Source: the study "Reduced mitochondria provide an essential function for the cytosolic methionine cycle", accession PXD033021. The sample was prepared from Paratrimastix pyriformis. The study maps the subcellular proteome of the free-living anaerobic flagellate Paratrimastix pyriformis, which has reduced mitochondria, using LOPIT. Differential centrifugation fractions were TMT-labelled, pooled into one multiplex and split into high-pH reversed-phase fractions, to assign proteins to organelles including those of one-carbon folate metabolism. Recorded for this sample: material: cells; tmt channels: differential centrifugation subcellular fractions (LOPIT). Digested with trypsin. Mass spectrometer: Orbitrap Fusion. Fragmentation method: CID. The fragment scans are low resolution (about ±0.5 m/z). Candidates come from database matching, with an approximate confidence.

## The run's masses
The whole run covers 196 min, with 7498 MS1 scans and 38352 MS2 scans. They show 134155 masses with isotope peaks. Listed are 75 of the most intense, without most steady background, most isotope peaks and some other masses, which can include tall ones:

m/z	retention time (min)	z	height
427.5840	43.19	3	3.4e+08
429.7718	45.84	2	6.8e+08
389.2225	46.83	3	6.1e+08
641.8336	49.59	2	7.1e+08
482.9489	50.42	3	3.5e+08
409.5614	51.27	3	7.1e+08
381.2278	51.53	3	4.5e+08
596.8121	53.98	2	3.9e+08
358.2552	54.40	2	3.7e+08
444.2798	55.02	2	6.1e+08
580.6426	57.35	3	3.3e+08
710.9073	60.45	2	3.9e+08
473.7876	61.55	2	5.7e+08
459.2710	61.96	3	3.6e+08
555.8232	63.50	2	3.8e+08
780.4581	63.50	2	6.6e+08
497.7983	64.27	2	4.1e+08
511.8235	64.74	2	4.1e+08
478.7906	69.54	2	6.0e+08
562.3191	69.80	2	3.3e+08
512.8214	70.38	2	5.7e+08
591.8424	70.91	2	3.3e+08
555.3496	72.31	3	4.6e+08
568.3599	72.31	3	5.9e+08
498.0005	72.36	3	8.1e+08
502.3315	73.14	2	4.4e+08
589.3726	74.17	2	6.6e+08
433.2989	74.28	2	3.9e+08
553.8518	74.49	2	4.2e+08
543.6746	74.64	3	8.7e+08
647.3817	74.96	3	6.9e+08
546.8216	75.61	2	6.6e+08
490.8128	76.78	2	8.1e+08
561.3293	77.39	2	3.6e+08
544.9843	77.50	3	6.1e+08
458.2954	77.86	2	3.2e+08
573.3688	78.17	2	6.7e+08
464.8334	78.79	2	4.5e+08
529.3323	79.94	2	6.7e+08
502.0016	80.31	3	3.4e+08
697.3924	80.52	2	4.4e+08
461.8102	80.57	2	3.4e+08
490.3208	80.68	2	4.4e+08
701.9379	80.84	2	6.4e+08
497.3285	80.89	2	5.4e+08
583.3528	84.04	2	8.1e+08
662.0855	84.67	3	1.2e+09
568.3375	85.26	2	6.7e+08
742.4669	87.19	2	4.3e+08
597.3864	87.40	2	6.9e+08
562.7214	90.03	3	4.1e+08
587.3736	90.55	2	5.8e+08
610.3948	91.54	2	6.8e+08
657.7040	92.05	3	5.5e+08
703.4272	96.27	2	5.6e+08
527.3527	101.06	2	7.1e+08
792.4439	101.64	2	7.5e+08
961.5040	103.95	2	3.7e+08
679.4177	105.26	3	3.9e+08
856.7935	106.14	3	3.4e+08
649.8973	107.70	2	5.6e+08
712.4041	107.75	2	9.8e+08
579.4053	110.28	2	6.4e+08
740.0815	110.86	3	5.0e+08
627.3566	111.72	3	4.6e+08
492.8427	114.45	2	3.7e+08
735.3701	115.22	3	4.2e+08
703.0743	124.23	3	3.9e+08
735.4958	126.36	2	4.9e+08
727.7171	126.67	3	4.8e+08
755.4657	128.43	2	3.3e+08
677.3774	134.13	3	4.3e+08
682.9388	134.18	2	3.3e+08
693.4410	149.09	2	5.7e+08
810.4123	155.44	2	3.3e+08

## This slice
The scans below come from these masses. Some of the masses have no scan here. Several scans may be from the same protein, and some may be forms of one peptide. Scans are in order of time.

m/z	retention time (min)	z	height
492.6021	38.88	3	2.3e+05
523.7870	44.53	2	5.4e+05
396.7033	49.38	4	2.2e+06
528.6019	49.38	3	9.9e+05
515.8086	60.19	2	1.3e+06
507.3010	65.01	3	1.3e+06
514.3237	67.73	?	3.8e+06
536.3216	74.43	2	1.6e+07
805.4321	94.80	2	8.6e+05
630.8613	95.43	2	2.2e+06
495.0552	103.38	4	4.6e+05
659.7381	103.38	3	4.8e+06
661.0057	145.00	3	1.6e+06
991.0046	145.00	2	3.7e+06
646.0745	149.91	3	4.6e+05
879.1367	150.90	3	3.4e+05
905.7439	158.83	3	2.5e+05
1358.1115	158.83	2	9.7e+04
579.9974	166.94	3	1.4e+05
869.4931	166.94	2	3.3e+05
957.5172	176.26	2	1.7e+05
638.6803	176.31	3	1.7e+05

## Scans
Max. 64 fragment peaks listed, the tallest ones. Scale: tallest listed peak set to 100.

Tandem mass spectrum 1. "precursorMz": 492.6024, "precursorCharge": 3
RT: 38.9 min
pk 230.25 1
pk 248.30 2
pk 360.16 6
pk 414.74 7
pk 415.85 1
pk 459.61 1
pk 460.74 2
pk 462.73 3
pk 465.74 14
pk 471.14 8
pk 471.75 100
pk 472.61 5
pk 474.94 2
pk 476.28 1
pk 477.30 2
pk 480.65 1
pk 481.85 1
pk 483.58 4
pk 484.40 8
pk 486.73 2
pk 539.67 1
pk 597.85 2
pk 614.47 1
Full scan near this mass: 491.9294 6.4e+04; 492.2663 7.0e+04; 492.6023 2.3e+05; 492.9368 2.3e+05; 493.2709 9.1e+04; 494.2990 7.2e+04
Assigned peaks: nothing assigned
Ranking: none found

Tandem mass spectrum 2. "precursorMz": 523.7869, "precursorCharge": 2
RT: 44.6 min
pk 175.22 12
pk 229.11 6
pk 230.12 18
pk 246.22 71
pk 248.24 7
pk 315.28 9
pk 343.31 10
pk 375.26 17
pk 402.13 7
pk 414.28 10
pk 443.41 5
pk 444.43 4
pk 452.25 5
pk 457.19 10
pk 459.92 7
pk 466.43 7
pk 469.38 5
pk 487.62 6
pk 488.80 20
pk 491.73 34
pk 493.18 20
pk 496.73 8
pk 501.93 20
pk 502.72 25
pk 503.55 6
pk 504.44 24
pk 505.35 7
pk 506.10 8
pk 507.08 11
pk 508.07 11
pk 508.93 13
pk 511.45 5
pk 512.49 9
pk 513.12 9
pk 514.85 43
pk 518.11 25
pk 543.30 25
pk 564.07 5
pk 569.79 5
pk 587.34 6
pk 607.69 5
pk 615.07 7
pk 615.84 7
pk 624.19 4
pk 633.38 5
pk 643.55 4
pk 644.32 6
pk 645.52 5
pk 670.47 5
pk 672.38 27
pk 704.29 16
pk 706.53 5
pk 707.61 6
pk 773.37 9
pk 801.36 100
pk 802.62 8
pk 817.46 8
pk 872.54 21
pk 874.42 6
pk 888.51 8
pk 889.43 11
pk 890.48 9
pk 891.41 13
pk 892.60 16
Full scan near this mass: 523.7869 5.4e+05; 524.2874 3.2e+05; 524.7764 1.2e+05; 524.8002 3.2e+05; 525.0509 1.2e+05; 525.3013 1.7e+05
Assigned peaks:
- 175.22: y1
- 229.11: y2-NH3
- 246.22: y2
- 315.28: a1
- 343.31: b1
- 375.26: y3
- 414.28: b2
- 504.44: y4
- 505.35: y4 iso1
- 514.85: precursor-H2O(2+)
- 543.30: b3
- 633.38: y5
- 672.38: b4
- 704.29: y6
- 801.36: b5
- 872.54: b6
Ranking:
1. [TMT6plex]-IAEEEAR: probable

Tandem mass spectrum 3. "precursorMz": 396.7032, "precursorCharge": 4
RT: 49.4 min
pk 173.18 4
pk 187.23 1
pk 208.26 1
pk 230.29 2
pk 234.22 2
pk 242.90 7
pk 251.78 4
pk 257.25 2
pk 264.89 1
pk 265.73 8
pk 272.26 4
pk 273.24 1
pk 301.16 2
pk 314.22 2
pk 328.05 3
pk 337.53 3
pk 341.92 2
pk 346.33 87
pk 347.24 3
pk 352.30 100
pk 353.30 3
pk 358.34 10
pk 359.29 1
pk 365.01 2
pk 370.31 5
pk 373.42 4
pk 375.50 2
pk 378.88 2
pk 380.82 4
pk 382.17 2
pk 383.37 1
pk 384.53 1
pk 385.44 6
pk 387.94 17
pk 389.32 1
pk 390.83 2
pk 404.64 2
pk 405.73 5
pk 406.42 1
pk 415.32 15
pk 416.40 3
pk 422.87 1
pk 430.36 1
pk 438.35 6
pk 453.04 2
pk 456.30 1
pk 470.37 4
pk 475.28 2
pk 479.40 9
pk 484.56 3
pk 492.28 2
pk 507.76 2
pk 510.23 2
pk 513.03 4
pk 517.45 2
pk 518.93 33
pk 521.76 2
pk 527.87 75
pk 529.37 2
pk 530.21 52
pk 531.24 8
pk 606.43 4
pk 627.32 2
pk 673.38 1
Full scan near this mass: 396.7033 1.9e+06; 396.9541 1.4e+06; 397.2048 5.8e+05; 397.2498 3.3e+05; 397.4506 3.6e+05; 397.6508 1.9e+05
Assigned peaks:
- 272.26: y2
- 352.30: y8(3+)
- 358.34: b1
- 359.29: b1 iso1
- 373.42: y3
- 387.94: b5(2+)
- 405.73: y6(2+)
- 415.32: b2
- 416.40: b2 iso1
- 479.40: y7(2+)
- 518.93: y8-H2O(2+)
- 527.87: y8(2+)
- 530.21: b3
- 531.24: b3 iso1
- 606.43: b8(2+)
Ranking:
1. [TMT6plex]-QGDPFHYHTPR: secure

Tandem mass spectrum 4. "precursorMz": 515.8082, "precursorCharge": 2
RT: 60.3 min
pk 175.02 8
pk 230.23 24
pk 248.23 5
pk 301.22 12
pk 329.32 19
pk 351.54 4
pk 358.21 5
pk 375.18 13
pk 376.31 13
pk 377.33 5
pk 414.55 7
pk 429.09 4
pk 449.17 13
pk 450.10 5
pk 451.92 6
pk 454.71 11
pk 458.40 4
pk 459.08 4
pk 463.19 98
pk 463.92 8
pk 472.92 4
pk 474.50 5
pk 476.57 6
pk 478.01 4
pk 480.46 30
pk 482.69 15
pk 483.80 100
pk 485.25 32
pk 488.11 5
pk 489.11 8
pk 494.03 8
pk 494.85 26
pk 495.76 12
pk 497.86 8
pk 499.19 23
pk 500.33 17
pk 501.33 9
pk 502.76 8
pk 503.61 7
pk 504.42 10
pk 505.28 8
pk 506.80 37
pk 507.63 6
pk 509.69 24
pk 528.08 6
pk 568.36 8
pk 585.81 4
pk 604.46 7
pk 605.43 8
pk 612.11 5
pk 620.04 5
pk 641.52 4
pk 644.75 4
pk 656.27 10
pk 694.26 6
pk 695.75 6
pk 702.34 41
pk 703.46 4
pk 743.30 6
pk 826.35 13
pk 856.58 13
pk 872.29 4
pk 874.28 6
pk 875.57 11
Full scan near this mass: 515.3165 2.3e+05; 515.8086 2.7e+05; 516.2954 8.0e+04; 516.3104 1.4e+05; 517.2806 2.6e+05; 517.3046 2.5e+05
Assigned peaks:
- 175.02: y1
- 301.22: a1
- 329.32: b1
- 358.21: y3-NH3
- 375.18: y3
- 499.19: a3
- 504.42: y4
- 506.80: precursor-H2O(2+)
- 605.43: y5
- 656.27: b4
- 702.34: y6
- 703.46: y6 iso1
- 743.30: b5
- 856.58: b6
Ranking:
1. [TMT6plex]-VPTESIR: probable

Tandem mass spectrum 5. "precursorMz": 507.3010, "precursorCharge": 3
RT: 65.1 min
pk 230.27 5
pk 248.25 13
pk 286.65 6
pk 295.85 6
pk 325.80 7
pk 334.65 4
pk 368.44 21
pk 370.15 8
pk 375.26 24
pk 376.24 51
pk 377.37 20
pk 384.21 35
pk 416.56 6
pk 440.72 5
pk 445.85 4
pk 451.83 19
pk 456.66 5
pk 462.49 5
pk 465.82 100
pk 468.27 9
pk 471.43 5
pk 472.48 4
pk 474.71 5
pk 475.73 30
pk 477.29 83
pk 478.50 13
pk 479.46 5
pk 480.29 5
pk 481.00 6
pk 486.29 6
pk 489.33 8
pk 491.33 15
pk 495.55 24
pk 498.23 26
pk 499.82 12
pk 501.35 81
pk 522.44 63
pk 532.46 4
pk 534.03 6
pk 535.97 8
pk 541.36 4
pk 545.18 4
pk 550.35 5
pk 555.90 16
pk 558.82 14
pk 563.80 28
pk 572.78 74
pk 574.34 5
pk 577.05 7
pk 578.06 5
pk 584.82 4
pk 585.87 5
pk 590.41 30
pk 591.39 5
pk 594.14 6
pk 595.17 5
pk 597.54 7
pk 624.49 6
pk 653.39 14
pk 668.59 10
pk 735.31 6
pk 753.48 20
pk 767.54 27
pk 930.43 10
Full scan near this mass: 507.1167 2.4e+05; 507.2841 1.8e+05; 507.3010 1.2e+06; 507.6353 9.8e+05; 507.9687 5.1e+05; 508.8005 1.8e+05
Assigned peaks:
- 334.65: b4(2+)
- 368.44: y4-H2O(2+)
- 375.26: b5-H2O(2+)
- 376.24: y1
- 384.21: b5(2+)
- 465.82: b6(2+)
- 468.27: a2 or y6-H2O(2+)
- 477.29: y2
- 501.35: precursor-H2O(3+)
- 522.44: b7(2+)
- 563.80: b8-H2O(2+)
- 572.78: b8(2+)
- 590.41: y3
- 591.39: y3 iso1
- 753.48: y4
- 767.54: b5
- 930.43: b6
Ranking:
1. [TMT6plex]-HEATVYLTK[TMT6plex]: secure

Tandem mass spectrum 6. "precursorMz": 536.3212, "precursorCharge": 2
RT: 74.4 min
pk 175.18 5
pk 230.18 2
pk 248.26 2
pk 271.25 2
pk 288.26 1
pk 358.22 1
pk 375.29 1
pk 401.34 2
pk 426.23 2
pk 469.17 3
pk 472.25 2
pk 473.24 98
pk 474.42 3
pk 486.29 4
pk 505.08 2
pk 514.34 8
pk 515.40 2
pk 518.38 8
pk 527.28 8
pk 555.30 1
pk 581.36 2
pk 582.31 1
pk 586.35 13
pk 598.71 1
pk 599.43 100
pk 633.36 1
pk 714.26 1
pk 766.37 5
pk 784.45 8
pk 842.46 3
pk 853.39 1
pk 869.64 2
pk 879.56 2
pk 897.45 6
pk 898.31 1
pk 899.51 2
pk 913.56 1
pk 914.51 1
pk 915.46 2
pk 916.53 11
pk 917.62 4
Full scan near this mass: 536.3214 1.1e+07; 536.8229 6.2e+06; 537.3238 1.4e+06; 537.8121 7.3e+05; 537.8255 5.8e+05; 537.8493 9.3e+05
Assigned peaks: nothing assigned
Ranking: no reliable match

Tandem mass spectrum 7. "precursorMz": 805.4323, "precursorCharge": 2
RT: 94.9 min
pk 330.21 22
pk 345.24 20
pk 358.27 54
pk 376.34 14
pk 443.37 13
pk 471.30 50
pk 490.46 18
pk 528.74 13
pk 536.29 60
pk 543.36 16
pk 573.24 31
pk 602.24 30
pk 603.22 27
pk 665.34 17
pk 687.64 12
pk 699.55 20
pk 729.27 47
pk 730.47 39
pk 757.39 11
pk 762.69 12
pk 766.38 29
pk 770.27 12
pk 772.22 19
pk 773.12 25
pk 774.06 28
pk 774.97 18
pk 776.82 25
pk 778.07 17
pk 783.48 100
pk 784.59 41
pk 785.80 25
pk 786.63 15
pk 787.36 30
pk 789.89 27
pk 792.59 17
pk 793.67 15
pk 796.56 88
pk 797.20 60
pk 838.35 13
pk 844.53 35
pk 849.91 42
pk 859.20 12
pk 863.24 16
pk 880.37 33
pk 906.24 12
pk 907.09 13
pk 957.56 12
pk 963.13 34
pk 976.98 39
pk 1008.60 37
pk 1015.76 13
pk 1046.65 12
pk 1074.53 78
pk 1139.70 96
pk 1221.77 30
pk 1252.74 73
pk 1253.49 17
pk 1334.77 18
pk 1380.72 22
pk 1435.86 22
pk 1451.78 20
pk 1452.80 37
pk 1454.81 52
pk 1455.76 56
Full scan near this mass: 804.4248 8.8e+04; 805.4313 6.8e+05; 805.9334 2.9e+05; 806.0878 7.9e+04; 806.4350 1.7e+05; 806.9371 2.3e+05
Assigned peaks: nothing assigned
Ranking: unidentified

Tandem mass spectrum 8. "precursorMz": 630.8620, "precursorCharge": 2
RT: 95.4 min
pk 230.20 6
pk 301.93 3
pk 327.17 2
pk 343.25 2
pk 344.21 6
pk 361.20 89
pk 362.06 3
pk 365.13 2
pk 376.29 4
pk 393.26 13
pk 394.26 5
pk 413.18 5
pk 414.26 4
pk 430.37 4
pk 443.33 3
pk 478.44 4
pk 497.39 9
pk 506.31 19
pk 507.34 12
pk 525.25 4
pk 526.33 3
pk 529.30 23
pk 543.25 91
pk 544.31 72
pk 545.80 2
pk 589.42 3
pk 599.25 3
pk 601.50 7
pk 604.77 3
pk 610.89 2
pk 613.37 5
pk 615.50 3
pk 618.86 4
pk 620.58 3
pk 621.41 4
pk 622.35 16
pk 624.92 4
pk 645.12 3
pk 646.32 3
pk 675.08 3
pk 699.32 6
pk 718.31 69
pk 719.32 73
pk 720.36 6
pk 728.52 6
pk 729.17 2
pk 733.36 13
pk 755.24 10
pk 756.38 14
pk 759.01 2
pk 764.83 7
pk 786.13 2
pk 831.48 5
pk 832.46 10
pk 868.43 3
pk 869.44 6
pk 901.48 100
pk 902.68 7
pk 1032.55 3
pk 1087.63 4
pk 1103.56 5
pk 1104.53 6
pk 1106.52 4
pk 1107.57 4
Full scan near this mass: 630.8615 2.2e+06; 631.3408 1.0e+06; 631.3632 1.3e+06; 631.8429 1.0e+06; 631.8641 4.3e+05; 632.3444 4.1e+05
Assigned peaks:
- 365.13: a1
- 393.26: b1
- 394.26: b1 iso1
- 413.18: y4-NH3
- 506.31: b2
- 525.25: y5-H2O
- 543.25: y5
- 718.31: b4
- 755.24: y7
- 831.48: b5
- 868.43: y8
Ranking:
1. [TMT6plex]-YLPDLPASR: uncertain

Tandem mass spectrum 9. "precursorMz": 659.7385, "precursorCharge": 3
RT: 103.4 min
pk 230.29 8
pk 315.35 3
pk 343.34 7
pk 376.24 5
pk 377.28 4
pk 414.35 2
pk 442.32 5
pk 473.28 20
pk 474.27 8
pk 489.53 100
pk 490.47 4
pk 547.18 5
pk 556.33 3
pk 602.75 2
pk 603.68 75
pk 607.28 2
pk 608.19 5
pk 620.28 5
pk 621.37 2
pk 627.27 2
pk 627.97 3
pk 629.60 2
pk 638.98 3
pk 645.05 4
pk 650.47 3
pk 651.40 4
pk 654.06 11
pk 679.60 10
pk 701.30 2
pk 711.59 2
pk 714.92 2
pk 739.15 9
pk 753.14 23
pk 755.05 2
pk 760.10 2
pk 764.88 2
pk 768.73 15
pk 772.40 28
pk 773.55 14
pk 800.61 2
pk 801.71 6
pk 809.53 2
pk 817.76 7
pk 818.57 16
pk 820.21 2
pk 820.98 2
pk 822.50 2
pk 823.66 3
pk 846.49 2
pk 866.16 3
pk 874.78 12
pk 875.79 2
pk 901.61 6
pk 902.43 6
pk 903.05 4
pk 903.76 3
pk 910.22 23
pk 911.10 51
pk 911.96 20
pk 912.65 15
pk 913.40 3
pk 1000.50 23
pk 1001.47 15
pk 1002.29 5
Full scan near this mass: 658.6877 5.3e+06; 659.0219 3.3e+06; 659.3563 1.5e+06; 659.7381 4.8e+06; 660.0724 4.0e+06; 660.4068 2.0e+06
Assigned peaks:
- 343.34: b1
- 376.24: y1
- 442.32: b2
- 473.28: y2
- 474.27: y2 iso1
- 489.53: y4(2+)
- 556.33: b3
- 603.68: y6(2+)
- 620.28: y3
- 621.37: y3 iso1
- 654.06: precursor-H2O(3+)
- 679.60: b8(2+)
- 711.59: y8(2+)
- 753.14: b9(2+)
- 768.73: y9(2+)
- 772.40: b5
- 773.55: b5 iso1
- 1000.50: b7
- 1001.47: b7 iso1
Ranking:
1. [TMT6plex]-LVNTDLDK[TMT6plex]FPK[TMT6plex]: secure

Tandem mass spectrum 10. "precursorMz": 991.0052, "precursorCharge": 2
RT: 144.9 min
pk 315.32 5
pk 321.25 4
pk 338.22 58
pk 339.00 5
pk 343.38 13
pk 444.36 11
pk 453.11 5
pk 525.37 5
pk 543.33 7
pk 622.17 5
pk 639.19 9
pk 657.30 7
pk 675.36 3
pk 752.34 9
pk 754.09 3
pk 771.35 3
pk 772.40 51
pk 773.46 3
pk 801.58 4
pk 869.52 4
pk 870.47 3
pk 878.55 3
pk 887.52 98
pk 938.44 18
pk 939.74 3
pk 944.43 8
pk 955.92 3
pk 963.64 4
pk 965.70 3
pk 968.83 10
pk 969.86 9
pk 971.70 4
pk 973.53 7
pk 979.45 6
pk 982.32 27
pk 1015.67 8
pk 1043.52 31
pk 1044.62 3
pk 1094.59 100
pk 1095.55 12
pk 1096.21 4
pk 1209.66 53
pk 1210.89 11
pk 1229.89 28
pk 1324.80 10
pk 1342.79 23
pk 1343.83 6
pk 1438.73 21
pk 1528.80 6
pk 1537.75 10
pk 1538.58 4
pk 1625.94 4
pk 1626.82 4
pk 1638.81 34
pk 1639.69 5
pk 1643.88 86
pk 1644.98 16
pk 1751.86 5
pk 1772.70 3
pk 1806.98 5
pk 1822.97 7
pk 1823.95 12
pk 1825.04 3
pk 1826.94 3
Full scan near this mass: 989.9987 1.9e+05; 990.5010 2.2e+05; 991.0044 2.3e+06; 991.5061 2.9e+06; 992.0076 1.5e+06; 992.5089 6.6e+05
Assigned peaks:
- 315.32: a1
- 321.25: y2-NH3
- 338.22: y2
- 343.38: b1
- 444.36: b2
- 453.11: y3
- 525.37: b3-H2O
- 543.33: b3
- 639.19: y4
- 752.34: y5
- 772.40: b5
- 773.46: b5 iso1
- 869.52: b6-H2O
- 887.52: b6
- 938.44: y6
- 944.43: b7
- 982.32: precursor-H2O(2+)
- 1015.67: a8
- 1043.52: b8
- 1044.62: b8 iso1
- 1094.59: y8
- 1095.55: y8 iso1
- 1209.66: y9
- 1324.80: b10-H2O
- 1342.79: b10
- 1343.83: b10 iso1
- 1438.73: y11
- 1528.80: b11
- 1537.75: y12
- 1538.58: y12 iso1
- 1625.94: b12-H2O
- 1638.81: y13
- 1639.69: y13 iso1
- 1643.88: b12
- 1644.98: b12 iso1
- 1806.98: b13
Ranking:
1. [TMT6plex]-ITVNDDGVWIWDYR: secure

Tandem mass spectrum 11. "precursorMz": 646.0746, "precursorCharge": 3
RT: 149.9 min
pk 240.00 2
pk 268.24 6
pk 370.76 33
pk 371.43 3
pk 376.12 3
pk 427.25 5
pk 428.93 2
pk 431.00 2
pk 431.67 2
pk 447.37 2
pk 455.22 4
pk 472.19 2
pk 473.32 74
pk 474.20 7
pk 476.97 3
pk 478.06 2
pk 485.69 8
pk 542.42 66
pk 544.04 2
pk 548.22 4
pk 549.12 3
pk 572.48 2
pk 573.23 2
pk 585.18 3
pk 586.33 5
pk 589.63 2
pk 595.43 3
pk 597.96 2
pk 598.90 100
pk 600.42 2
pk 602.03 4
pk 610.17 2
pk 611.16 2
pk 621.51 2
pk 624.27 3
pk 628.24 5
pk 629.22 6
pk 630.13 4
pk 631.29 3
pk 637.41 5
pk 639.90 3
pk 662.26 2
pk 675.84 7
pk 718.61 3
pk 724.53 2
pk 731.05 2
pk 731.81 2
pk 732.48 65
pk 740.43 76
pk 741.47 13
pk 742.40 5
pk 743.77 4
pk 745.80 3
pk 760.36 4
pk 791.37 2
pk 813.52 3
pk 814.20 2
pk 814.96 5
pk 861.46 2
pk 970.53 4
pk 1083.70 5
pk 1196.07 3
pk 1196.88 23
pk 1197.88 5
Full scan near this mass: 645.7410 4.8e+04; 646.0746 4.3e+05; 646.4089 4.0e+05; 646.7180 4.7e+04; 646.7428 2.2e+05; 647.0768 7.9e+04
Assigned peaks:
- 370.76: y5(2+)
- 427.25: y6(2+)
- 473.32: y2
- 474.20: y2 iso1
- 485.69: b7(2+)
- 542.42: b8(2+)
- 586.33: y3
- 598.90: b9(2+)
- 675.84: b11(2+)
- 732.48: b12(2+)
- 740.43: y5
- 741.47: y5 iso1
- 760.36: b5
- 970.53: b7
- 1083.70: b8
- 1196.88: b9
- 1197.88: b9 iso1
Ranking:
1. [TMT6plex]-C[Carbamidomethyl]VLSAPLLLPGLPK[TMT6plex]: secure

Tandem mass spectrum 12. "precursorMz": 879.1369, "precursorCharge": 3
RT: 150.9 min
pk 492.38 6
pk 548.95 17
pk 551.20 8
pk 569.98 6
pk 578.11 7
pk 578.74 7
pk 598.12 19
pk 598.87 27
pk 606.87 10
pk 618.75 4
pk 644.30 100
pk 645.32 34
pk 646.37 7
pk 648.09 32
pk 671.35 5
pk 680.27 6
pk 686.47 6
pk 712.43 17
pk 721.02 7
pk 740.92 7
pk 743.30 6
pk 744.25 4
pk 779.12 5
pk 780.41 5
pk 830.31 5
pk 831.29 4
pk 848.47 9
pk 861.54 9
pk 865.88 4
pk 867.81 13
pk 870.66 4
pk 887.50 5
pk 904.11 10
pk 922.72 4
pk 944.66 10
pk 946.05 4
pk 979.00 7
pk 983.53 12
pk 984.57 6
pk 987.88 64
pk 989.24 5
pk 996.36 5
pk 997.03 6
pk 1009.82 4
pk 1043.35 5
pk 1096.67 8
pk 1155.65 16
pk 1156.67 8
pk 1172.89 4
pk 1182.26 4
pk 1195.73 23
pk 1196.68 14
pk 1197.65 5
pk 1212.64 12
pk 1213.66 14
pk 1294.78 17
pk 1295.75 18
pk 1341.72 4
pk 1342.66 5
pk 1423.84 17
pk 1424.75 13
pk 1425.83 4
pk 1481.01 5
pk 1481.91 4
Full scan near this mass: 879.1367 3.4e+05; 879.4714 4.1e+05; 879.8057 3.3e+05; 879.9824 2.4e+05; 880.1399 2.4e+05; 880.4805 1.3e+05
Assigned peaks:
- 548.95: b8(2+)
- 606.87: y12(2+)
- 644.30: y5
- 645.32: y5 iso1
- 648.09: b10(2+)
- 671.35: y13(2+)
- 686.47: b4
- 721.02: y14(2+)
- 740.92: b12(2+)
- 887.50: y8
- 944.66: y9
- 983.53: b7
- 984.57: b7 iso1
- 987.88: b18-H2O(2+)
- 1096.67: b8
- 1155.65: y11
- 1156.67: y11 iso1
- 1195.73: b9
- 1196.68: b9 iso1
- 1212.64: y12
- 1294.78: b10
- 1341.72: y13
- 1423.84: b11
- 1424.75: b11 iso1
Ranking:
1. [TMT6plex]-IEVDPAELVVEGPNGGSVPSWVR: secure

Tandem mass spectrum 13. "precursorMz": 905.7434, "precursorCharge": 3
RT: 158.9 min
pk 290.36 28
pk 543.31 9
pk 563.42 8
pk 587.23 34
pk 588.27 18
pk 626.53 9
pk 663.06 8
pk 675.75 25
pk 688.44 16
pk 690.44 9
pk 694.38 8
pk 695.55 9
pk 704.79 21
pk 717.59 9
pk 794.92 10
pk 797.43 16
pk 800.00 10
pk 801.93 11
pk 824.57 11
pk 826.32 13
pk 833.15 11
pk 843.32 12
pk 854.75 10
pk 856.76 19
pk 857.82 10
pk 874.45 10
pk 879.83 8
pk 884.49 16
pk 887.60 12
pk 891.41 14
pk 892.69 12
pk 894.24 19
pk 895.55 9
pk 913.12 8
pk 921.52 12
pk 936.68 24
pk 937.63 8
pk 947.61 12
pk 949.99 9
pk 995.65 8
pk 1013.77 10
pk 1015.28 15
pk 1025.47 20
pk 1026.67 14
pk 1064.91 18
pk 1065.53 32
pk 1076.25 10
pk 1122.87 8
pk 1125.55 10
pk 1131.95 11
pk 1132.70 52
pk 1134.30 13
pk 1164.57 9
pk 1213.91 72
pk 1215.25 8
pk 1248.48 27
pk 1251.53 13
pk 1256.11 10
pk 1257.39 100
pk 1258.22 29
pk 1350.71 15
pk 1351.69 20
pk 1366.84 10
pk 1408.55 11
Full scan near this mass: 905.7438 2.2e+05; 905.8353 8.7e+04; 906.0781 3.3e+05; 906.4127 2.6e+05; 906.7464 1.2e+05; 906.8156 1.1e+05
Assigned peaks:
- 290.36: y3
- 694.38: y6 or b4
- 695.55: b11-H2O(2+)
- 704.79: b11(2+)
- 797.43: b12(2+)
- 826.32: b13(2+)
- 1025.47: b7
- 1026.67: b7 iso1
- 1065.53: y9
- 1131.95: b18(2+)
- 1213.91: b19(2+)
- 1251.53: b9
- 1257.39: b20(2+)
- 1350.71: b10
Ranking:
1. [TMT6plex]-YDDADTDPEVGWGLEEQLYSPS: probable

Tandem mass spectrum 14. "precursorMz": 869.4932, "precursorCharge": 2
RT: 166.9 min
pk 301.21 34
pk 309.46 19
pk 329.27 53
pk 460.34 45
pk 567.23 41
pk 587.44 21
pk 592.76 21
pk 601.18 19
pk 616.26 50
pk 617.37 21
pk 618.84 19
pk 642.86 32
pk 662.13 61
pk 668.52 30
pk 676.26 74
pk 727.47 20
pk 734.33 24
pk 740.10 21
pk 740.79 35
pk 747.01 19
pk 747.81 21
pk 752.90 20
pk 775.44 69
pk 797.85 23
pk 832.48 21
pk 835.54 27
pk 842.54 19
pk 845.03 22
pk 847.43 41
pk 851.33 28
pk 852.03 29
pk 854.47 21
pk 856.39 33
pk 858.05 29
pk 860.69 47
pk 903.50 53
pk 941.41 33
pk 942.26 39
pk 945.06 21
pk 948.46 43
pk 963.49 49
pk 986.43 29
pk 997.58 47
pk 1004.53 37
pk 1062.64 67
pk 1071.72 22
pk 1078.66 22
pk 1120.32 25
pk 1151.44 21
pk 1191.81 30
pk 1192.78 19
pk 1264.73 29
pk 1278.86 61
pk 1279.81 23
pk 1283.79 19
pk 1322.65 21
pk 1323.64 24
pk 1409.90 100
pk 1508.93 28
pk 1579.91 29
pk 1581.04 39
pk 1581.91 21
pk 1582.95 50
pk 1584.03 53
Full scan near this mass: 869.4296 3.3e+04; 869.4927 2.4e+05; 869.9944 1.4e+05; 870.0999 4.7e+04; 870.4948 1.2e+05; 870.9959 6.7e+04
Assigned peaks:
- 301.21: a1
- 329.27: b1
- 460.34: b2
- 587.44: y5
- 676.26: b4
- 734.33: y6
- 775.44: b5
- 835.54: y7
- 860.69: precursor-H2O(2+)
- 903.50: b6
- 963.49: y8
- 1004.53: b7
- 1062.64: y9
- 1191.81: y10
- 1192.78: y10 iso1
- 1264.73: b9
- 1278.86: y11
- 1279.81: y11 iso1
- 1409.90: y12
Ranking:
1. [TMT6plex]-VMSEVQTFLSVLR: secure

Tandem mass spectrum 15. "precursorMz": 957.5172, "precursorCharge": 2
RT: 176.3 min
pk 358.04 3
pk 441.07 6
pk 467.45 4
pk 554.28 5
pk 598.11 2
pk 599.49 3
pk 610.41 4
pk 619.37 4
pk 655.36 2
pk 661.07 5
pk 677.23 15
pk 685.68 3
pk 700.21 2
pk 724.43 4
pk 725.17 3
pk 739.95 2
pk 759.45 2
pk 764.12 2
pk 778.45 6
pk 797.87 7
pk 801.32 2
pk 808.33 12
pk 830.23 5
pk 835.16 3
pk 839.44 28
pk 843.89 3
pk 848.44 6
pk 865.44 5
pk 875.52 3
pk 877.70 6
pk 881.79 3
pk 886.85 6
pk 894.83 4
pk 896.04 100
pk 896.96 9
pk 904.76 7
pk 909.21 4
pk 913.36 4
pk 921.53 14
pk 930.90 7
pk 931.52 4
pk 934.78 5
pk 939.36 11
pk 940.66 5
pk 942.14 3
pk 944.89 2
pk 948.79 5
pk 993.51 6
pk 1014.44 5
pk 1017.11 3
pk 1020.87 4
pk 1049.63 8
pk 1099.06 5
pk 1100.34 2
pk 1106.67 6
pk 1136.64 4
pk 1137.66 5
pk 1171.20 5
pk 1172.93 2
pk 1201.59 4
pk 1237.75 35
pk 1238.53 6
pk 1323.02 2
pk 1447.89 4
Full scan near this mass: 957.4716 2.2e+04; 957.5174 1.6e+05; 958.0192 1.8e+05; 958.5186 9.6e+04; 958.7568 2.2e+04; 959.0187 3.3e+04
Assigned peaks:
- 467.45: y4
- 677.23: y6
- 778.45: y7
- 808.33: b6
- 865.44: y8
- 921.53: b7
- 993.51: y9
- 1049.63: b8
- 1106.67: y10
- 1136.64: b9
- 1237.75: b10
- 1447.89: b12
Ranking:
1. [TMT6plex]-MTAAGFLQSTPIFTIS: probable

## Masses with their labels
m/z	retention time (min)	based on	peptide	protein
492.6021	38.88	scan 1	unlabelled	-
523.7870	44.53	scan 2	[TMT6plex]-IAEEEAR	IC97/Casc1 N-terminal domain-containing protein (A0ABQ8ULF9)
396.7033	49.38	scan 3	[TMT6plex]-QGDPFHYHTPR	DUF214 family protein (A0ABQ8UV89)
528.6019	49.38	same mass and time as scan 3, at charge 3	[TMT6plex]-QGDPFHYHTPR	DUF214 family protein (A0ABQ8UV89)
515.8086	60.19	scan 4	[TMT6plex]-VPTESIR	DNA2/NAM7 helicase helicase domain-containing protein (A0ABQ8UPK2)
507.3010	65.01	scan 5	[TMT6plex]-HEATVYLTK[TMT6plex]	DUF214 family protein (A0ABQ8UV89)
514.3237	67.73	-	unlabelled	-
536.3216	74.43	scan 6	unlabelled	-
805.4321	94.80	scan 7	unlabelled	-
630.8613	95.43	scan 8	[TMT6plex]-YLPDLPASR (only a guess)	Uncharacterized protein (A0ABQ8UJH8), if the peptide is right
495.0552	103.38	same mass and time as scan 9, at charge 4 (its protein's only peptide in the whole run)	[TMT6plex]-LVNTDLDK[TMT6plex]FPK[TMT6plex]	Spectrin beta chain (A0ABQ8UGY5) (rests on one peptide)
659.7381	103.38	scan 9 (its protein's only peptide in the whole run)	[TMT6plex]-LVNTDLDK[TMT6plex]FPK[TMT6plex]	Spectrin beta chain (A0ABQ8UGY5) (rests on one peptide)
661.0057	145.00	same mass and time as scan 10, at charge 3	[TMT6plex]-ITVNDDGVWIWDYR	DUF214 family protein (A0ABQ8UV89)
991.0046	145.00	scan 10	[TMT6plex]-ITVNDDGVWIWDYR	DUF214 family protein (A0ABQ8UV89)
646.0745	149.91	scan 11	[TMT6plex]-C[Carbamidomethyl]VLSAPLLLPGLPK[TMT6plex]	Uncharacterized protein (A0ABQ8UJH8)
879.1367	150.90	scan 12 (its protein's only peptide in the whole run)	[TMT6plex]-IEVDPAELVVEGPNGGSVPSWVR	Uncharacterized protein (A0ABQ8UU13) (rests on one peptide)
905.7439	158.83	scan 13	[TMT6plex]-YDDADTDPEVGWGLEEQLYSPS	DUF214 family protein (A0ABQ8UV89)
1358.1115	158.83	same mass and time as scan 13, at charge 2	[TMT6plex]-YDDADTDPEVGWGLEEQLYSPS	DUF214 family protein (A0ABQ8UV89)
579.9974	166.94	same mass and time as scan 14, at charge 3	[TMT6plex]-VMSEVQTFLSVLR	IC97/Casc1 N-terminal domain-containing protein (A0ABQ8ULF9)
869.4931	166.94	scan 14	[TMT6plex]-VMSEVQTFLSVLR	IC97/Casc1 N-terminal domain-containing protein (A0ABQ8ULF9)
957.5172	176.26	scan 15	[TMT6plex]-MTAAGFLQSTPIFTIS	DUF214 family protein (A0ABQ8UV89)
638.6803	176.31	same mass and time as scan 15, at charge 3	[TMT6plex]-MTAAGFLQSTPIFTIS	DUF214 family protein (A0ABQ8UV89)

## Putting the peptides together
- Scans 2 and 14: 2 peptides of IC97/Casc1 N-terminal domain-containing protein (PAPYR_5285, A0ABQ8ULF9). These scans cover residues 24-30 and 113-125 of its 224 residues.
- Scans 3, 5, 10, 13 and 15: 5 peptides of DUF214 family protein (PAPYR_256, A0ABQ8UV89). These scans cover residues 123-133, 190-198, 904-925, 967-982 and 1083-1096 of its 1242 residues.